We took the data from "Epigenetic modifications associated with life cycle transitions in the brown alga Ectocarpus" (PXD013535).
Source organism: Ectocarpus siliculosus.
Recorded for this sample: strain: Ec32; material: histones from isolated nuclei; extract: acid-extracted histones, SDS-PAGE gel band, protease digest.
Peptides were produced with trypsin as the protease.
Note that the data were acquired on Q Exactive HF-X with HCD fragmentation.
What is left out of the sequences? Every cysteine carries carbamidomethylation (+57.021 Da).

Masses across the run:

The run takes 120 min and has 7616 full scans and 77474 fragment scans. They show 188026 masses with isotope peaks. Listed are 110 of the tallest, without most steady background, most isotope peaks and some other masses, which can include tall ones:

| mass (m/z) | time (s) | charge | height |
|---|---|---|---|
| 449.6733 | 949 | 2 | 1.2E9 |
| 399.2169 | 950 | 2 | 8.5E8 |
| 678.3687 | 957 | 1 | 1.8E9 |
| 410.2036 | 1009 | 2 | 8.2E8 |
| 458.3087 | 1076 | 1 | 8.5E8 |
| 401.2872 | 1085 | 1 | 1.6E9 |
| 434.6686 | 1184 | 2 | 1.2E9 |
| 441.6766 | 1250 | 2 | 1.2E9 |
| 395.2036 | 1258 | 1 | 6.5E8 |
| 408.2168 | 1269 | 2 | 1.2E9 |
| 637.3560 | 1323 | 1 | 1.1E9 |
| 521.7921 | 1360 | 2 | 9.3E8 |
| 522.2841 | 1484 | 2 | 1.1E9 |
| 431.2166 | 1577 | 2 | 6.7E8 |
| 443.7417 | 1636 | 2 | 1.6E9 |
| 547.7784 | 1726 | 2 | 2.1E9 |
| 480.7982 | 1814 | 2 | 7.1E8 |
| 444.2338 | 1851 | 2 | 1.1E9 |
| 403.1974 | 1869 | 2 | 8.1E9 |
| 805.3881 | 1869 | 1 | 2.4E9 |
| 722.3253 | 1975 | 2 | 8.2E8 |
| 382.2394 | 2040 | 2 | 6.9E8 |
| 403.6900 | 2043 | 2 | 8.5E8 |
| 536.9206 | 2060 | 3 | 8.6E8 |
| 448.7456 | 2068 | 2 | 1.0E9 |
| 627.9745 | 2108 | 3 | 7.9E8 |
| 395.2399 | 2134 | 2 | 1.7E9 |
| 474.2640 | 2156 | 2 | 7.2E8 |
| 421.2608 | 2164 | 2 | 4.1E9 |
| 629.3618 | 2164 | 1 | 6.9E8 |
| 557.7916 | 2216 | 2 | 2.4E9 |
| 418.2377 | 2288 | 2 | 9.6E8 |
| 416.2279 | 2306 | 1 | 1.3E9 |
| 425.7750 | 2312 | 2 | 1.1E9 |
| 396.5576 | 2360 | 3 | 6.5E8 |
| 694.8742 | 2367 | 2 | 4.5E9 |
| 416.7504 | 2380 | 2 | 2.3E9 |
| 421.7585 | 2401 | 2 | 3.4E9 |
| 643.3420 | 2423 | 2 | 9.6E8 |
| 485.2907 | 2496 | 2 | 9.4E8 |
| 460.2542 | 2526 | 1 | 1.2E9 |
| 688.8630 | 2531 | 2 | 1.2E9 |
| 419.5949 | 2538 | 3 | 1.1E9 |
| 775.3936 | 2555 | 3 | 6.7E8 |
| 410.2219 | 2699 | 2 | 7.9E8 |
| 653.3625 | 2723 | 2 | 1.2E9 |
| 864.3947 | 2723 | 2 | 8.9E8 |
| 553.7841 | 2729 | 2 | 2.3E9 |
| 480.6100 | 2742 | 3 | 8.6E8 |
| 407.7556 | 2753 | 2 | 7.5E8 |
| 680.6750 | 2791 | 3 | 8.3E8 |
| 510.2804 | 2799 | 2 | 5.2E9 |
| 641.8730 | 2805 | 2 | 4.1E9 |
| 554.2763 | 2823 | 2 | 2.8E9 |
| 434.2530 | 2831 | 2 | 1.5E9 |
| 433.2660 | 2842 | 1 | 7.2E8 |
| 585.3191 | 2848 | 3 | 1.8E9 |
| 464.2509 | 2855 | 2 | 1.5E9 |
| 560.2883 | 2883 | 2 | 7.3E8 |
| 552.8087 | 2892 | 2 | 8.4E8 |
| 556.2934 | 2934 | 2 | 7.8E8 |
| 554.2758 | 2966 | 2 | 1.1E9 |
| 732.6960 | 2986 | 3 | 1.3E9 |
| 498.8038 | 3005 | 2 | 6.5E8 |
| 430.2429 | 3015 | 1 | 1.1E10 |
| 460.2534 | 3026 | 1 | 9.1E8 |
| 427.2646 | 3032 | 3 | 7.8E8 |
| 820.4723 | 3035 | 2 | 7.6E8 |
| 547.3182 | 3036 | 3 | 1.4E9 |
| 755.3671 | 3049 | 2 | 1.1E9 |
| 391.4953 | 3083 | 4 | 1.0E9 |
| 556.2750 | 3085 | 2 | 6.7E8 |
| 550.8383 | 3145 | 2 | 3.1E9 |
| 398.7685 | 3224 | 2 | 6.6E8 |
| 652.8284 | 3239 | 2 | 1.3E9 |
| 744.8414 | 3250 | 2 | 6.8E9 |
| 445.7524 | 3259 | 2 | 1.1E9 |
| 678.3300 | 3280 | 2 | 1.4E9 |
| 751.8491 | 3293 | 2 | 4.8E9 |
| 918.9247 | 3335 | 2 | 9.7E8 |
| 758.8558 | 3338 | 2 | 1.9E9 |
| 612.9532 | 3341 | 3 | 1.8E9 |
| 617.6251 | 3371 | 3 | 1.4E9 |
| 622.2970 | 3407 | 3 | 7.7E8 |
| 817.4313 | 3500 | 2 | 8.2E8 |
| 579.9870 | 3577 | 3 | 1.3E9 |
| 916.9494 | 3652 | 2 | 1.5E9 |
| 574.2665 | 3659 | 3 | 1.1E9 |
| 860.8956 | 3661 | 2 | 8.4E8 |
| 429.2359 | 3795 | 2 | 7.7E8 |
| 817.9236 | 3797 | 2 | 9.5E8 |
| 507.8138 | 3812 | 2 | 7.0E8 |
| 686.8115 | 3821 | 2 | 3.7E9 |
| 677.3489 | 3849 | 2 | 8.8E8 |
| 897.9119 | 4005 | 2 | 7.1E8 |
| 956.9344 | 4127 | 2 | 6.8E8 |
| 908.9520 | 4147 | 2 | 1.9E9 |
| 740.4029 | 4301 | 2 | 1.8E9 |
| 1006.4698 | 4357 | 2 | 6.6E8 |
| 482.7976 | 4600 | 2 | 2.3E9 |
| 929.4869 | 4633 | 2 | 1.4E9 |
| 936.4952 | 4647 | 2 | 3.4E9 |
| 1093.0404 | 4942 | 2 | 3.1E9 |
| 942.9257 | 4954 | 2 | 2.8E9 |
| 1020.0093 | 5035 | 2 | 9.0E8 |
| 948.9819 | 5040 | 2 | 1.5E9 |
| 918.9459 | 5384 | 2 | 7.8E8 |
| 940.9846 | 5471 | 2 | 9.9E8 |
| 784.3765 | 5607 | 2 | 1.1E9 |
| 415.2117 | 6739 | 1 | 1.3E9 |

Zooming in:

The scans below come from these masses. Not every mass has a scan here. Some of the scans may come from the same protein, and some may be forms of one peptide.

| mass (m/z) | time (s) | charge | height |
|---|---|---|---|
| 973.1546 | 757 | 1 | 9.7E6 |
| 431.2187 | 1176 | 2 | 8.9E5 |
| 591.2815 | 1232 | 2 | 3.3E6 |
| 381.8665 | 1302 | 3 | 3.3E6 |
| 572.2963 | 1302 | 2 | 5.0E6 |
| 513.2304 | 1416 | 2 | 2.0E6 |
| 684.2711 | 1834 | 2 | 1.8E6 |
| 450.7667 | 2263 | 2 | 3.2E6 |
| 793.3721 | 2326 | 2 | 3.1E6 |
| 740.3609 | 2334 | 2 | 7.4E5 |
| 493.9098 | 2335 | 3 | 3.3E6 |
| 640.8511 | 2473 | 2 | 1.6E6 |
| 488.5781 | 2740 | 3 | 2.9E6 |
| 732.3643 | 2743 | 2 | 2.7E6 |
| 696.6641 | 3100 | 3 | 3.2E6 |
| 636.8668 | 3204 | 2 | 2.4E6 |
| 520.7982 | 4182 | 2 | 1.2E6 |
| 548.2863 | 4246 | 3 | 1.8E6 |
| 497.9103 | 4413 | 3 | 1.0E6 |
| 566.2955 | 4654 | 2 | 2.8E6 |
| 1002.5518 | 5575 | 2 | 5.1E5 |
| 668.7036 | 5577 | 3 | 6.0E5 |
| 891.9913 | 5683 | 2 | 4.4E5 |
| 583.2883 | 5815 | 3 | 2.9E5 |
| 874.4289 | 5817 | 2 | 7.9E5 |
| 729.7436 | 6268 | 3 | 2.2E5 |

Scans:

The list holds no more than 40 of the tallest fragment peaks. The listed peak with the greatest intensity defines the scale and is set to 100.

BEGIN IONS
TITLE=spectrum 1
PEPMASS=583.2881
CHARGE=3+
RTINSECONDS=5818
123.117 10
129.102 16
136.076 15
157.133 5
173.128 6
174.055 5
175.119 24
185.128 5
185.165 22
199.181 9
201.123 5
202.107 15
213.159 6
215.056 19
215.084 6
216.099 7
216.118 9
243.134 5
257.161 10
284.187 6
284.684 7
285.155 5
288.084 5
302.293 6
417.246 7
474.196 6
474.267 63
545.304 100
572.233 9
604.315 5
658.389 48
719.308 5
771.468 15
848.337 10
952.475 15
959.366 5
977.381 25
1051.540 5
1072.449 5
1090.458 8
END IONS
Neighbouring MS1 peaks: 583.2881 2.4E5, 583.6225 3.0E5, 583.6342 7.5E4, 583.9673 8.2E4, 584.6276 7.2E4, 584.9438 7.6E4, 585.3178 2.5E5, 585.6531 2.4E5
Candidates:
- AGGVDGDFEELLAGLER (confidence 99%)
From: Transcription antitermination protein (Esi_0105_0045, D7FH57)
Fragment assignments: 545.304 y5; 474.267 y4; 658.389 y6; 977.381 b10; 175.119 y1; 771.468 y7; 257.161 a4; 848.337 b9; 572.233 b7; 1090.458 b11; 417.246 y3; 959.366 b10-H2O; 185.128 internal LA; 157.133 internal LA-CO; 288.084 internal DGD; 719.308 b8; 243.134 internal EL; 1072.449 b11-H2O; 285.155 b4

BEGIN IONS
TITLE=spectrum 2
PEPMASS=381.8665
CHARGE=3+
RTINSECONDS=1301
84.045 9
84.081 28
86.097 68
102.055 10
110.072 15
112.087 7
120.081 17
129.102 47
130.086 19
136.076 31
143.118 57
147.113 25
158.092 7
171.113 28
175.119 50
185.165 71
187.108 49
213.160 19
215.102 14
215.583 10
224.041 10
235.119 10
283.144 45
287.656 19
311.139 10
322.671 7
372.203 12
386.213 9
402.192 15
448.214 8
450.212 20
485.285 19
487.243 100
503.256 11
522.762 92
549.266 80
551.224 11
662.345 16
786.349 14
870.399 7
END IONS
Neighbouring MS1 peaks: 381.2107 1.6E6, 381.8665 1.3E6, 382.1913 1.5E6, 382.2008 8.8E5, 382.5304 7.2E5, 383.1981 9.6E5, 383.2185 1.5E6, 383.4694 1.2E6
Candidates:
- VAGLGGDRQDR (confidence 99%)
From: Sorting nexin 1 (SNX1, D8LM83)
Fragment assignments: 487.243 y9^2; 522.762 y10^2; 86.097 imm. L/I; 143.118 a2; 175.119 y1; 171.113 b2; 287.656 y4^2; 402.192 y7^2; 786.349 y7-NH3; 84.045 imm. Q-NH3; 112.087 imm. R-NH3; 158.092 y1-NH3

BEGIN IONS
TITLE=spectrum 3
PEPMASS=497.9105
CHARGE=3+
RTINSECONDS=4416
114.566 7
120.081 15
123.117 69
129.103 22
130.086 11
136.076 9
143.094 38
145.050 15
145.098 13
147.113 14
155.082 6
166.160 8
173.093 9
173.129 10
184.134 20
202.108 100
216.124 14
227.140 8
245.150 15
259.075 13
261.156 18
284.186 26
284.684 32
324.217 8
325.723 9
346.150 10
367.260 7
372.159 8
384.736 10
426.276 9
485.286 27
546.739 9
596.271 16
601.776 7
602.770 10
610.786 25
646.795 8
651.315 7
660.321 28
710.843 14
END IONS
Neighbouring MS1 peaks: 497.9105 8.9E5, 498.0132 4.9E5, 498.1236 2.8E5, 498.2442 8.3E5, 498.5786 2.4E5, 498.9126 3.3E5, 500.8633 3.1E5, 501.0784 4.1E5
Candidates: not identified

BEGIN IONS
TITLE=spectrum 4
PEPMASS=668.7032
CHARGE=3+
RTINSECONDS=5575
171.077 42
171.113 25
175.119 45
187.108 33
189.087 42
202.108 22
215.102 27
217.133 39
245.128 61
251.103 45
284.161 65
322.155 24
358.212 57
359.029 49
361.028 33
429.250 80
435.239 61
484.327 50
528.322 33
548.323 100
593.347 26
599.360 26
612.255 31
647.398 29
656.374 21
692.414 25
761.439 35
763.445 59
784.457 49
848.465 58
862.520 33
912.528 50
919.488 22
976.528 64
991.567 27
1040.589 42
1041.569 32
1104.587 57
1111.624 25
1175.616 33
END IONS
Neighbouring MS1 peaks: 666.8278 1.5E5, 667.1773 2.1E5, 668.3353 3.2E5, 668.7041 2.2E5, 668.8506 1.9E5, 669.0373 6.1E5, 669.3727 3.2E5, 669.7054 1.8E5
Candidates:
- STLPFLAVAGAGASNVLLM[+15.9949]R (confidence 99%)
From: Similar to sideroflexin 5 (Esi_0027_0027, D7FUC2)
Fragment assignments: 548.323 y4; 429.250 internal PFLA; 284.161 b3-H2O; 976.528 y9; 245.128 internal PF; 435.239 y3; 848.465 y7; 358.212 internal LPF; 1104.587 y11; 484.327 y4-CH4SO; 912.528 y9-CH4SO; 175.119 y1; 171.077 b2-H2O; 1040.589 y11-CH4SO; 189.087 b2; 217.133 internal PF-CO; 761.439 y6; 528.322 internal PFLAV; 1175.616 y12; 647.398 y5; 599.360 internal PFLAVA; 1111.624 y12-CH4SO; 171.113 internal AV; 322.155 y2

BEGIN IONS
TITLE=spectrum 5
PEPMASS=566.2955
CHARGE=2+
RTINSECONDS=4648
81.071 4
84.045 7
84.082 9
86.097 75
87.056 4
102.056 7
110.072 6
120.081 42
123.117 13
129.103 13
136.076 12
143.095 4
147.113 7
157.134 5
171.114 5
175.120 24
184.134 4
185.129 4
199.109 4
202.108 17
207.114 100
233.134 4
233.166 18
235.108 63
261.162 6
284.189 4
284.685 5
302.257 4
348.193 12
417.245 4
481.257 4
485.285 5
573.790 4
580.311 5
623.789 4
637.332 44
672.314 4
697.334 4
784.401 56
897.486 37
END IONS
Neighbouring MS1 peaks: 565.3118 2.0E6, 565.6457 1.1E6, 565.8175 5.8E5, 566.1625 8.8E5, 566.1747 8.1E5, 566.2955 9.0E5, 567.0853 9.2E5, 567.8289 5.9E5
Candidates:
- SFLFGYLER (confidence 99%)
From: ubiquitinyl hydrolase 1 (Esi_0095_0044, D8LU52)
Fragment assignments: 207.114 a2; 86.097 imm. L/I; 235.108 b2; 784.401 y6; 637.332 y5; 120.081 imm. F; 897.486 y7; 175.120 y1; 233.166 internal FL-CO; 348.193 b3; 136.076 imm. Y; 84.045 imm. E-H2O; 102.056 imm. E; 261.162 internal FL; 580.311 y4; 697.334 b6-H2O; 417.245 y3

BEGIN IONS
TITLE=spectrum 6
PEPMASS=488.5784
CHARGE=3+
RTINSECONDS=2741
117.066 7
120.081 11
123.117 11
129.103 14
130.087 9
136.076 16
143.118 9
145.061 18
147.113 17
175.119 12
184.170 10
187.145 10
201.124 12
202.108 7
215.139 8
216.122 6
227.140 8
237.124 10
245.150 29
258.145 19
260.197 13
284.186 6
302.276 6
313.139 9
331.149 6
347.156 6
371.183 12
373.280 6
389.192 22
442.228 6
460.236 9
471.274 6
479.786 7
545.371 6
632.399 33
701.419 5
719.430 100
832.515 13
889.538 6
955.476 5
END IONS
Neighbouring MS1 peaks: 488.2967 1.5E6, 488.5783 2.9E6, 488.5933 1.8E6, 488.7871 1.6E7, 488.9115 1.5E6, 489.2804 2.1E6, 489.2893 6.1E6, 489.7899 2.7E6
Candidates:
- ITYMTAAHDLEAK (confidence 90%)
From: Sorting nexin 1 (SNX1, D8LM83)
Fragment assignments: 147.113 y1; 136.076 imm. Y; 129.103 y1-H2O; 201.124 y2-NH3; 187.145 a2; 130.087 y1-NH3; 215.139 b2; 955.476 y9
Likely interfering peptide: SGLSSTALLK [z=2] - 145.061 b2; 258.145 b3; 260.197 y2; 373.280 y3; 632.399 y6; 719.430 y7; 832.515 y8; 889.538 y9

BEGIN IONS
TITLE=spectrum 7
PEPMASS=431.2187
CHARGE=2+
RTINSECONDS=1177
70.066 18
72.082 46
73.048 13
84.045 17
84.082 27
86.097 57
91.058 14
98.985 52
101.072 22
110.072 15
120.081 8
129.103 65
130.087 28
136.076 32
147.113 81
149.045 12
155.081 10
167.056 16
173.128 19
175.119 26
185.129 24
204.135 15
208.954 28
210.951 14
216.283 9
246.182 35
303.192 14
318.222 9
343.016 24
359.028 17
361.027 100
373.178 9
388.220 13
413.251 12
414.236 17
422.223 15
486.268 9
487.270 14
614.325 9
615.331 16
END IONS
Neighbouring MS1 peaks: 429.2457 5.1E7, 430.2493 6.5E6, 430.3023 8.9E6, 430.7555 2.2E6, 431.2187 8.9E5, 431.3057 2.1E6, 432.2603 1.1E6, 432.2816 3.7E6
Candidates:
- ISDSAPSGK (confidence 90%)
From: Transcription antitermination protein (Esi_0105_0045, D7FH57)
Fragment assignments: 147.113 y1; 129.103 y1-H2O; 86.097 imm. L/I; 130.087 y1-NH3; 84.082 imm. K-NH3; 173.128 a2; 70.066 imm. P; 204.135 y2; 388.220 y4

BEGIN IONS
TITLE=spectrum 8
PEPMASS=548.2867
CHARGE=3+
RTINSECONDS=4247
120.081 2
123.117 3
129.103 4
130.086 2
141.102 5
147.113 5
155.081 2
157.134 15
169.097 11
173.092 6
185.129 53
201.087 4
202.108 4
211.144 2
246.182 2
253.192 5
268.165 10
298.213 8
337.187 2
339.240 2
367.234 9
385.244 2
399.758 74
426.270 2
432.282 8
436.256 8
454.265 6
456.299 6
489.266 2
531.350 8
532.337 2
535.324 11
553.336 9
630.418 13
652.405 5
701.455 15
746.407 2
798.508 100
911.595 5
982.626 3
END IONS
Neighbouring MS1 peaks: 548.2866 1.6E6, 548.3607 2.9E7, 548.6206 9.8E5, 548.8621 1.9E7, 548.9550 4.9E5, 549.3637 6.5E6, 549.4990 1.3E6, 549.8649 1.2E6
Candidates:
- AEEFAHLVGSIIDNK (confidence 60%)
From: 3-hydroxyacyl-CoA dehydrogenase (Esi_0053_0040, D8LPQ4), if the peptide is right
Fragment assignments: 173.092 a2; 147.113 y1; 129.103 y1-H2O; 201.087 b2; 746.407 y7; 120.081 imm. F; 130.086 y1-NH3; 489.266 y4
Likely interfering peptide: LAIPAVVSVVK [z=2] - 185.129 b2; 246.182 y2; 298.213 b3; 432.282 y4; 531.350 y5; 630.418 y6; 701.455 y7; 798.508 y8; 911.595 y9; 982.626 y10

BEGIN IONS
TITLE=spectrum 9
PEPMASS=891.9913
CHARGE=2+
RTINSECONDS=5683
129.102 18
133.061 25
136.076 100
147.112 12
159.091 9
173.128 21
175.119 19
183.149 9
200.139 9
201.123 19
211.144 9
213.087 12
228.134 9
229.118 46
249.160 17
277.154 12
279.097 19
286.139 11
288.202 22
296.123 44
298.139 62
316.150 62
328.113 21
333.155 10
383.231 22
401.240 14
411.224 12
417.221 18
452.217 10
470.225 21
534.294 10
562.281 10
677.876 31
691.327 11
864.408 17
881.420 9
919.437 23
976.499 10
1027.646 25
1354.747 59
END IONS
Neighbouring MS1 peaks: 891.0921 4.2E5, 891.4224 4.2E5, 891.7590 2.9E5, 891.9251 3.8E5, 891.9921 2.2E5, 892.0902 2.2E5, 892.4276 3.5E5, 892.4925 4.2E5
Candidates: no reliable match

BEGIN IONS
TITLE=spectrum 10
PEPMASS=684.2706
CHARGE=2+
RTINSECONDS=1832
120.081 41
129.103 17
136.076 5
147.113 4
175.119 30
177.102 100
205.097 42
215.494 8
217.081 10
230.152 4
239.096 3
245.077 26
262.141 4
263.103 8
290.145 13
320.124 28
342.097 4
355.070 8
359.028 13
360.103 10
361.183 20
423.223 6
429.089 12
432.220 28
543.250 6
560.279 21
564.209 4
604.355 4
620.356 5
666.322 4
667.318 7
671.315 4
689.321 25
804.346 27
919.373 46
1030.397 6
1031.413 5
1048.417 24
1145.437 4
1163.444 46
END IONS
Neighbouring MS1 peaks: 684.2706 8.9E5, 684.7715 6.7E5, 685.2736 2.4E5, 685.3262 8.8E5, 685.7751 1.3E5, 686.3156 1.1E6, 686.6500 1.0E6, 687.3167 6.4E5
Candidates:
- GFDEDDEQAADR (confidence 99%)
From: Transcription antitermination protein (Esi_0105_0045, D7FH57)
Fragment assignments: 177.102 a2; 919.373 y8; 1163.444 y10; 205.097 b2; 120.081 imm. F; 175.119 y1; 432.220 y4; 320.124 b3; 804.346 y7; 245.077 internal DE; 689.321 y6; 1048.417 y9; 560.279 y5; 361.183 y3; 290.145 y2; 217.081 internal DE-CO; 360.103 internal DED; 263.103 internal FD; 543.250 y5-NH3; 671.315 y6-H2O; 1145.437 y10-H2O

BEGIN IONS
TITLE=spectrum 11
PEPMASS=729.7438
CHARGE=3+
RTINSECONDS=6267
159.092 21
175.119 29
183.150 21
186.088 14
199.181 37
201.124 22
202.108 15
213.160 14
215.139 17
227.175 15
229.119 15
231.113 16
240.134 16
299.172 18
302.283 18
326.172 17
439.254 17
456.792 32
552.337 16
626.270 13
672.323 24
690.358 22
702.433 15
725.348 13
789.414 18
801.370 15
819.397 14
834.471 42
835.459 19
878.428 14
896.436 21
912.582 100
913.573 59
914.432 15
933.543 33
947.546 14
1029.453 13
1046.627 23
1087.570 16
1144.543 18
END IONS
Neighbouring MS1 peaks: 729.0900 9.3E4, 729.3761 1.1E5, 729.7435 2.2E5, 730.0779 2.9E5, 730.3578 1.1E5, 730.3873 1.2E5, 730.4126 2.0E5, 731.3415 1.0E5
Candidates:
- EIKEGDELFTLPIDLLLTK (confidence 90%)
From: Ribulose-1,5-bisphosphate carboxylase/oxygenase small subunit N-methyltransferase I (Esi_0159_0007, D7FLC0)
Fragment assignments: 912.582 y8; 456.792 y8^2; 672.323 b6; 896.436 b8-H2O; 835.459 y15-H2O^2; 1144.543 b10-H2O; 439.254 internal LPID; 215.139 a2; 326.172 internal PID; 552.337 internal PIDLL; 801.370 b7; 914.432 b8; 702.433 y6

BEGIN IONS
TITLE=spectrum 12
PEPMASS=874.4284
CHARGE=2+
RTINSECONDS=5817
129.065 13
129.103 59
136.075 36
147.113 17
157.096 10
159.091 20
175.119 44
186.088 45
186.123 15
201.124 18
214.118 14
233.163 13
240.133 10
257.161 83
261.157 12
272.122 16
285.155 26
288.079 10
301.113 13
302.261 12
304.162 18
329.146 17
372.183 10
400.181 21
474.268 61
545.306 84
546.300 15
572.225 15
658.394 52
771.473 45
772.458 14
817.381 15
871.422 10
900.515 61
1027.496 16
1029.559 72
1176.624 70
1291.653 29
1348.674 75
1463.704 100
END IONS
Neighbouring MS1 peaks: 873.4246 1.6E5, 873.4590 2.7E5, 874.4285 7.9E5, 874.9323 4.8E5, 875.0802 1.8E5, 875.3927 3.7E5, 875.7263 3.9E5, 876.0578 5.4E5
The same neutral mass as scan 1, in a different charge state and at about the same time. Recurring here: that scan's b4, y1, y4, y5, y6 and y7.
Candidates:
- AGGVDGDFEELLAGLER (confidence 99%)
From: Transcription antitermination protein (Esi_0105_0045, D7FH57)
Fragment assignments: 1463.704 y13; 545.306 y5; 257.161 a4; 1348.674 y12; 1029.559 y9; 1176.624 y10; 474.268 y4; 900.515 y8; 129.103 internal GV-CO; 658.394 y6; 771.473 y7; 186.088 b3; 175.119 y1; 1291.653 y11; 285.155 b4; 400.181 b5; 304.162 y2; 329.146 internal GGVD; 272.122 internal GVD; 214.118 internal GGV; 129.065 b2; 157.096 internal GV

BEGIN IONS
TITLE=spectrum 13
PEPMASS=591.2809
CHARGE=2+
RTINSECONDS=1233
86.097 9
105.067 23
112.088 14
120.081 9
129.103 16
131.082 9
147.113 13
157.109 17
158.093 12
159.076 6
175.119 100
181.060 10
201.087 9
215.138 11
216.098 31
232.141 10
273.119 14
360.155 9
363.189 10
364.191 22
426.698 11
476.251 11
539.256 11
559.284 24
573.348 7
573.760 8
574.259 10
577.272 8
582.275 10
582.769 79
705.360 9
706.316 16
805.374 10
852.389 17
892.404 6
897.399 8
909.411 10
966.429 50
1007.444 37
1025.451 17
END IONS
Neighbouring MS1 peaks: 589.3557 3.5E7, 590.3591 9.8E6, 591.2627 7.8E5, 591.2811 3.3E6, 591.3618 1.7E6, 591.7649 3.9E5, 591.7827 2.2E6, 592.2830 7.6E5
Candidates:
- RQYEEVSDR (confidence 99%)
From: Sorting nexin 1 (SNX1, D8LM83)
Fragment assignments: 175.119 y1; 582.769 p-NH3^2; 1007.444 b8; 1025.451 y8; 157.109 y1-H2O; 706.316 b5; 273.119 y2-NH3; 112.088 imm. R-NH3; 158.093 y1-NH3; 476.251 y4; 582.275 p-H2O^2; 805.374 b6; 360.155 y3-NH3; 577.272 b4; 897.399 y7; 892.404 b7
Likely interfering peptide: SQGGPSEYNSR [z=2] - 216.098 b2; 539.256 y4; 852.389 y7; 909.411 y8; 966.429 y9

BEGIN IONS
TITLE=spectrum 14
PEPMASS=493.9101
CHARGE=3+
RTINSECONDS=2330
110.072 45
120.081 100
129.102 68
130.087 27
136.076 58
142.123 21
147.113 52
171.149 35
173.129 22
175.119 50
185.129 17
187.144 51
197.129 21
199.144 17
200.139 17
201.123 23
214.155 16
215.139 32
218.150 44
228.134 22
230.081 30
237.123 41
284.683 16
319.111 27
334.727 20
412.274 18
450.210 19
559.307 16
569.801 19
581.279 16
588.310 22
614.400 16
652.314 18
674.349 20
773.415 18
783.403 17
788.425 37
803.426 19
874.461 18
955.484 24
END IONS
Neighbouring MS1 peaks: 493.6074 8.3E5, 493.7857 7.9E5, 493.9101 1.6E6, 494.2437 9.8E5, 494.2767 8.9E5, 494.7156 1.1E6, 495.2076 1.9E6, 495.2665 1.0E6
Compared with scan 6, the neutral mass is about 16.00 Da heavier. Recurring here: that scan's b2, y1 and y9.
Candidates:
- ITYM[+15.9949]TAAHDLEAK (confidence 90%)
From: Sorting nexin 1 (SNX1, D8LM83)
Fragment assignments: 129.102 y1-H2O; 136.076 imm. Y; 147.113 y1; 187.144 a2; 110.072 imm. H; 218.150 y2; 215.139 b2; 130.087 y1-NH3; 955.484 y9; 201.123 y2-NH3; 197.129 b2-H2O; 783.403 y7; 200.139 y2-H2O

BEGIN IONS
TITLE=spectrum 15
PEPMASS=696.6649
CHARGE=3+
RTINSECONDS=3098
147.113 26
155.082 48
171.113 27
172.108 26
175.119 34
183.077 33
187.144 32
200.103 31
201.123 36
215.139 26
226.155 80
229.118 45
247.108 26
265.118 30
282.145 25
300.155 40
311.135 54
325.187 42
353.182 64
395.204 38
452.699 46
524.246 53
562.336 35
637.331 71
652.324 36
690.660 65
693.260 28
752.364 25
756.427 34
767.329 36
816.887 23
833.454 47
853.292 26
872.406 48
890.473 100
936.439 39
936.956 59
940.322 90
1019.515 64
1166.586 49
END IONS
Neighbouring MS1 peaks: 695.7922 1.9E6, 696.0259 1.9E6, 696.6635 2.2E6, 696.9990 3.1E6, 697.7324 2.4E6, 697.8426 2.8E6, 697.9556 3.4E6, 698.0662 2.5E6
Candidates:
- QAQQEAEHFEGPVLEYGR (confidence 99%)
From: Sorting nexin 1 (SNX1, D8LM83)
Fragment assignments: 890.473 y8; 637.331 y5; 690.660 p-H2O^3; 1019.515 y9; 311.135 b3-NH3; 524.246 y4; 1166.586 y10; 155.082 internal GP; 872.406 y15-NH3^2; 833.454 y7; 452.699 b8-H2O^2; 936.439 y16-NH3^2; 395.204 y3; 652.324 y11^2; 767.329 b7-H2O; 175.119 y1; 183.077 b2-NH3; 200.103 b2; 172.108 a2; 752.364 y13^2; 816.887 y14^2

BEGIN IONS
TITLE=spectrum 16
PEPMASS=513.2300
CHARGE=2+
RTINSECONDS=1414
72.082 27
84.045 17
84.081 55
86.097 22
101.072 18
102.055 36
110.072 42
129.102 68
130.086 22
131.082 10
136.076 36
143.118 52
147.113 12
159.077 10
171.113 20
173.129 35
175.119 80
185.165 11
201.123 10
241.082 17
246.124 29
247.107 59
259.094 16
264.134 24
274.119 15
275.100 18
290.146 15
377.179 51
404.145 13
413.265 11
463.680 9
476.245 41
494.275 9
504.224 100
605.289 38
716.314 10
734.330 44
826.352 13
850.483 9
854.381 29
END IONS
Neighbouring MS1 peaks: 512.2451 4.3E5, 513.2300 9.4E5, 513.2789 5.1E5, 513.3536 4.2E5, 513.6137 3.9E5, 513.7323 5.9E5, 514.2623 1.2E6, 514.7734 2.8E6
Candidates:
- QYEEVSDR (confidence 99%)
From: Sorting nexin 1 (SNX1, D8LM83)
Fragment assignments: 504.224 p-H2O^2; 175.119 y1; 377.179 y3; 734.330 y6; 476.245 y4; 605.289 y5; 102.055 imm. E; 136.076 imm. Y; 72.082 imm. V; 264.134 a2; 275.100 b2-NH3; 101.072 a1; 84.045 imm. E-H2O; 241.082 internal EE-H2O; 259.094 internal EE; 274.119 b2-H2O; 290.146 y2; 404.145 b3-NH3; 716.314 y6-H2O

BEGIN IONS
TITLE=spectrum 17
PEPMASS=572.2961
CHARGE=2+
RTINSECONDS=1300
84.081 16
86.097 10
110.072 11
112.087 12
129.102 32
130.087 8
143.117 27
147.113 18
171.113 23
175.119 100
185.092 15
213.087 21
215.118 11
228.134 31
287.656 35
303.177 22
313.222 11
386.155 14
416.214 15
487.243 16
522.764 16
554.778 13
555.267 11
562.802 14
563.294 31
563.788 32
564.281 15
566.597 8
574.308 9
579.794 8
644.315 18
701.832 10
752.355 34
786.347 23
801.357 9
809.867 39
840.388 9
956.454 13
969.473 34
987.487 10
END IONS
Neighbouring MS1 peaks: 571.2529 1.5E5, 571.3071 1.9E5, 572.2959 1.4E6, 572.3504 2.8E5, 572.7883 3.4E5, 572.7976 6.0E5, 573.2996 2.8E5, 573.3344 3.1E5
The same neutral mass as scan 2, at another charge and at about the same time. The peaks in common include scan 2's b2, y1, y9^2 and y10^2.
Candidates:
- VAGLGGDRQDR (confidence 99%)
From: Sorting nexin 1 (SNX1, D8LM83)
Fragment assignments: 175.119 y1; 969.473 b10; 563.788 p-NH3^2; 563.294 p-H2O^2; 228.134 b3; 143.117 a2; 171.113 b2; 786.347 y7-NH3; 522.764 y10^2; 487.243 y9^2; 956.454 y9-NH3; 112.087 imm. R-NH3; 86.097 imm. L/I; 574.308 y4

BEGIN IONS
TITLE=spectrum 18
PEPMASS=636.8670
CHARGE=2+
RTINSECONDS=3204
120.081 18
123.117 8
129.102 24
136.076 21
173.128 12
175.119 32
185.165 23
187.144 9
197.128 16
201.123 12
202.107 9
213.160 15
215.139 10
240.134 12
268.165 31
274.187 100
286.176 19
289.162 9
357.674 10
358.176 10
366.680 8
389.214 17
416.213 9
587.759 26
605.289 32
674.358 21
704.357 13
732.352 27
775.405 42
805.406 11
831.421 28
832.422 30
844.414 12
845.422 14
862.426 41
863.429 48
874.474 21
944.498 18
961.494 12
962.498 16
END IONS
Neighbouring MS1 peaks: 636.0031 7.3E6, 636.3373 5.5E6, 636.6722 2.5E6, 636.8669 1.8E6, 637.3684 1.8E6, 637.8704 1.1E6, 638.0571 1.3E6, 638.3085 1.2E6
Candidates:
- LTALVTGGASGLGR (confidence 90%)
From: 3-hydroxyacyl-CoA dehydrogenase (Esi_0053_0040, D8LPQ4)
Fragment assignments: 775.405 y9; 175.119 y1; 268.165 b3-H2O; 674.358 y8; 874.474 y10; 286.176 b3; 197.128 b2-H2O; 215.139 b2; 187.144 a2
Likely interfering peptide: NKETSTAVLVGTVTDDVR [z=3] - 274.187 y2; 389.214 y3; 605.289 y5; 704.357 y6; 732.352 b7; 805.406 y7; 831.421 b8; 862.426 y8; 944.498 b9; 961.494 y9

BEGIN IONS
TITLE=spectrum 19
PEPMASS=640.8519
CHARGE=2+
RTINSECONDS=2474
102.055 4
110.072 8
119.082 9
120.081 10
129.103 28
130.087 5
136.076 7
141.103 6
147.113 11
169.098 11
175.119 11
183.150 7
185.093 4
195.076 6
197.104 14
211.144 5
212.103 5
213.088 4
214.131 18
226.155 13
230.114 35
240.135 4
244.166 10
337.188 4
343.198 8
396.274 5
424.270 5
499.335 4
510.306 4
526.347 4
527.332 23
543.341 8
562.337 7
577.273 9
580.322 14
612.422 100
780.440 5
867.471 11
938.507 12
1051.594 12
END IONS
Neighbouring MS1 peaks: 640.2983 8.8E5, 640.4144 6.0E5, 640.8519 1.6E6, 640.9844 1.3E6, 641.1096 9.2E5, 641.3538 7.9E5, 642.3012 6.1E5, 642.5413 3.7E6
Candidates:
- TQLASTVPNPPR (confidence 99%)
From: 3-hydroxyacyl-CoA dehydrogenase (Esi_0053_0040, D8LPQ4)
Fragment assignments: 230.114 b2; 580.322 y5; 938.507 y9; 1051.594 y10; 867.471 y8; 175.119 y1; 343.198 b3; 780.440 y7; 212.103 b2-H2O; 213.088 b2-NH3

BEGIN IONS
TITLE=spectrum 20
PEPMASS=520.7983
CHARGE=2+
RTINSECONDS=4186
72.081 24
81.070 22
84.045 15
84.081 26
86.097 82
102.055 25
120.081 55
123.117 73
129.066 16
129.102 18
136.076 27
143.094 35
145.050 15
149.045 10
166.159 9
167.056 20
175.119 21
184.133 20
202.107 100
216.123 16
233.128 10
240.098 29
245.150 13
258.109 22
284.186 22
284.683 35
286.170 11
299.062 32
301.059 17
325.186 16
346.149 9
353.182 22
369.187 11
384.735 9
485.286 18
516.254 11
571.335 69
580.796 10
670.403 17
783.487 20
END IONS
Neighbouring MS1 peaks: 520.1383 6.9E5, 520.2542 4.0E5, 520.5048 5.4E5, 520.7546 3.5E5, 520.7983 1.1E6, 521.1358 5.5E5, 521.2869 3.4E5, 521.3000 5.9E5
Candidates:
- EQIVPWLR (confidence 99%)
From: Sulfotransferase (Esi_0244_0021, D7FT31)
Fragment assignments: 86.097 imm. L/I; 571.335 y4; 240.098 b2-H2O; 102.055 a1; 72.081 imm. V; 353.182 b3-H2O; 258.109 b2; 175.119 y1; 783.487 y6; 670.403 y5; 84.045 imm. E-H2O; 286.170 y4^2

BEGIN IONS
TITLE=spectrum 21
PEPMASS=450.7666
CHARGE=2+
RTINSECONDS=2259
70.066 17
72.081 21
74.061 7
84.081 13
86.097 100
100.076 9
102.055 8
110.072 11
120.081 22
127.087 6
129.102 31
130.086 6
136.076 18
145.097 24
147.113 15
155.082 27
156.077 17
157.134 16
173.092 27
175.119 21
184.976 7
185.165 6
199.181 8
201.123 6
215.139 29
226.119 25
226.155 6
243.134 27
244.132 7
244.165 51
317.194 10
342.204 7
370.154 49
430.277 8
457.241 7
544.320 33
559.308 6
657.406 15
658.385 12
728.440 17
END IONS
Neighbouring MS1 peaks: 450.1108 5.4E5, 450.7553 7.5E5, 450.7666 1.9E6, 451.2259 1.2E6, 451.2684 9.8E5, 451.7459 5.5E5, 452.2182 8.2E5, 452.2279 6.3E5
Candidates:
- ATALNLAAR (confidence 99%)
From: 3-hydroxyacyl-CoA dehydrogenase (Esi_0053_0040, D8LPQ4)
Fragment assignments: 86.097 imm. L/I; 544.320 y5; 173.092 b2; 155.082 b2-H2O; 226.119 b3-H2O; 145.097 a2; 175.119 y1; 728.440 y7; 657.406 y6; 317.194 y3; 430.277 y4; 74.061 imm. T; 244.132 b3

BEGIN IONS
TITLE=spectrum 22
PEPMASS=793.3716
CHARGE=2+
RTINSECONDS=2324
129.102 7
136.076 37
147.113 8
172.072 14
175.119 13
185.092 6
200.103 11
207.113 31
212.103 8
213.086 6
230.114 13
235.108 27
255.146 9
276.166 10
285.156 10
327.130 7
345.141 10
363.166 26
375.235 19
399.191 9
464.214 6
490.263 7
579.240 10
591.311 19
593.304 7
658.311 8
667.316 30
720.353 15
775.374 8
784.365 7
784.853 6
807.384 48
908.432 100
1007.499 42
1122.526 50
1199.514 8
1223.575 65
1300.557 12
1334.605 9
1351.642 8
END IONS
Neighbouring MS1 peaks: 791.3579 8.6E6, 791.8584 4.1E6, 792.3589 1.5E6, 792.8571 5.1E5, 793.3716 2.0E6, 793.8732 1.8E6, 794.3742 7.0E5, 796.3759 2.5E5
Candidates:
- YAQTDVTSETDVTR (confidence 99%)
From: 3-hydroxyacyl-CoA dehydrogenase (Esi_0053_0040, D8LPQ4)
Fragment assignments: 908.432 y8; 1223.575 y11; 1122.526 y10; 807.384 y7; 1007.499 y9; 136.076 imm. Y; 207.113 a2; 667.316 y12-H2O^2; 235.108 b2; 363.166 b3; 591.311 y5; 375.235 y3; 720.353 y6; 175.119 y1; 230.114 internal QT; 200.103 internal AQ; 345.141 internal QTD; 276.166 y2; 579.240 b5; 1334.605 y12-NH3; 1351.642 y12; 212.103 internal QT-H2O; 490.263 y4; 784.365 p-H2O^2; 327.130 internal QTD-H2O; 784.853 p-NH3^2; 464.214 b4

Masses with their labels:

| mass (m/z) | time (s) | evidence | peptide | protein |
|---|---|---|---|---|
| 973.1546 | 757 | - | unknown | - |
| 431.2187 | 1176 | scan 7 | ISDSAPSGK | Transcription antitermination protein (D7FH57) |
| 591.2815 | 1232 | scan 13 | RQYEEVSDR | SNX1 |
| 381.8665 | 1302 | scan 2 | VAGLGGDRQDR | SNX1 |
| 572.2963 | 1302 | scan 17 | VAGLGGDRQDR | SNX1 |
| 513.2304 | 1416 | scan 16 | QYEEVSDR | SNX1 |
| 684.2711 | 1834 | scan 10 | GFDEDDEQAADR | Transcription antitermination protein (D7FH57) |
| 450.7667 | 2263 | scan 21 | ATALNLAAR | 3-hydroxyacyl-CoA dehydrogenase (D8LPQ4) |
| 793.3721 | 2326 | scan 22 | YAQTDVTSETDVTR | 3-hydroxyacyl-CoA dehydrogenase (D8LPQ4) |
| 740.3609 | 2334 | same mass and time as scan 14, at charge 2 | ITYM[+15.9949]TAAHDLEAK | SNX1 |
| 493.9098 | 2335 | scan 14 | ITYM[+15.9949]TAAHDLEAK | SNX1 |
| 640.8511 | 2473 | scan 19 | TQLASTVPNPPR | 3-hydroxyacyl-CoA dehydrogenase (D8LPQ4) |
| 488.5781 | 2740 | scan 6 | ITYMTAAHDLEAK | SNX1 |
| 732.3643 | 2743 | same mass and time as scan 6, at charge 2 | ITYMTAAHDLEAK | SNX1 |
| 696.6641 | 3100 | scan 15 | QAQQEAEHFEGPVLEYGR | SNX1 |
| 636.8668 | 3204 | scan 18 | LTALVTGGASGLGR | 3-hydroxyacyl-CoA dehydrogenase (D8LPQ4) |
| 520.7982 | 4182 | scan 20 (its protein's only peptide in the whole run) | EQIVPWLR | Sulfotransferase (D7FT31) (rests on one peptide) |
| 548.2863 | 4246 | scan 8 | AEEFAHLVGSIIDNK (uncertain) | 3-hydroxyacyl-CoA dehydrogenase (D8LPQ4), if the peptide is right |
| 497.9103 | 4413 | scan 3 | unknown | - |
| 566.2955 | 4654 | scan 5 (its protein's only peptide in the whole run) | SFLFGYLER | ubiquitinyl hydrolase 1 (D8LU52) (rests on one peptide) |
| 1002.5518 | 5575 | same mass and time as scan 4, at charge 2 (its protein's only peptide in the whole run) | STLPFLAVAGAGASNVLLM[+15.9949]R | Similar to sideroflexin 5 (D7FUC2) (rests on one peptide) |
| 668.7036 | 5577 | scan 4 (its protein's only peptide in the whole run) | STLPFLAVAGAGASNVLLM[+15.9949]R | Similar to sideroflexin 5 (D7FUC2) (rests on one peptide) |
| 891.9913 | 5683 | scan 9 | unknown | - |
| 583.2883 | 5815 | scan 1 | AGGVDGDFEELLAGLER | Transcription antitermination protein (D7FH57) |
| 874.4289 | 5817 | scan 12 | AGGVDGDFEELLAGLER | Transcription antitermination protein (D7FH57) |
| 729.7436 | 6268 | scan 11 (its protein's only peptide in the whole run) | EIKEGDELFTLPIDLLLTK | Ribulose-1,5-bisphosphate carboxylase/oxygenase small subunit N-methyltransferase I (D7FLC0) (rests on one peptide) |

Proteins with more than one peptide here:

- Scans 1, 7, 10 and 12: 3 peptides of Transcription antitermination protein (Esi_0105_0045, D7FH57). These scans cover residues 134-142, 472-483 and 743-759 of its 823 residues.
- Scans 2, 6, 13, 14, 15, 16 and 17: 5 peptides of Sorting nexin 1 (SNX1, D8LM83). These scans cover residues 273-290, 307-319, 326-336 and 356-364 of its 434 residues.
- Scans 18, 19, 21 and 22: 4 peptides of 3-hydroxyacyl-CoA dehydrogenase (Esi_0053_0040, D8LPQ4). These scans cover residues 5-27, 49-62 and 204-215 of its 250 residues. Scan 8 may belong here too.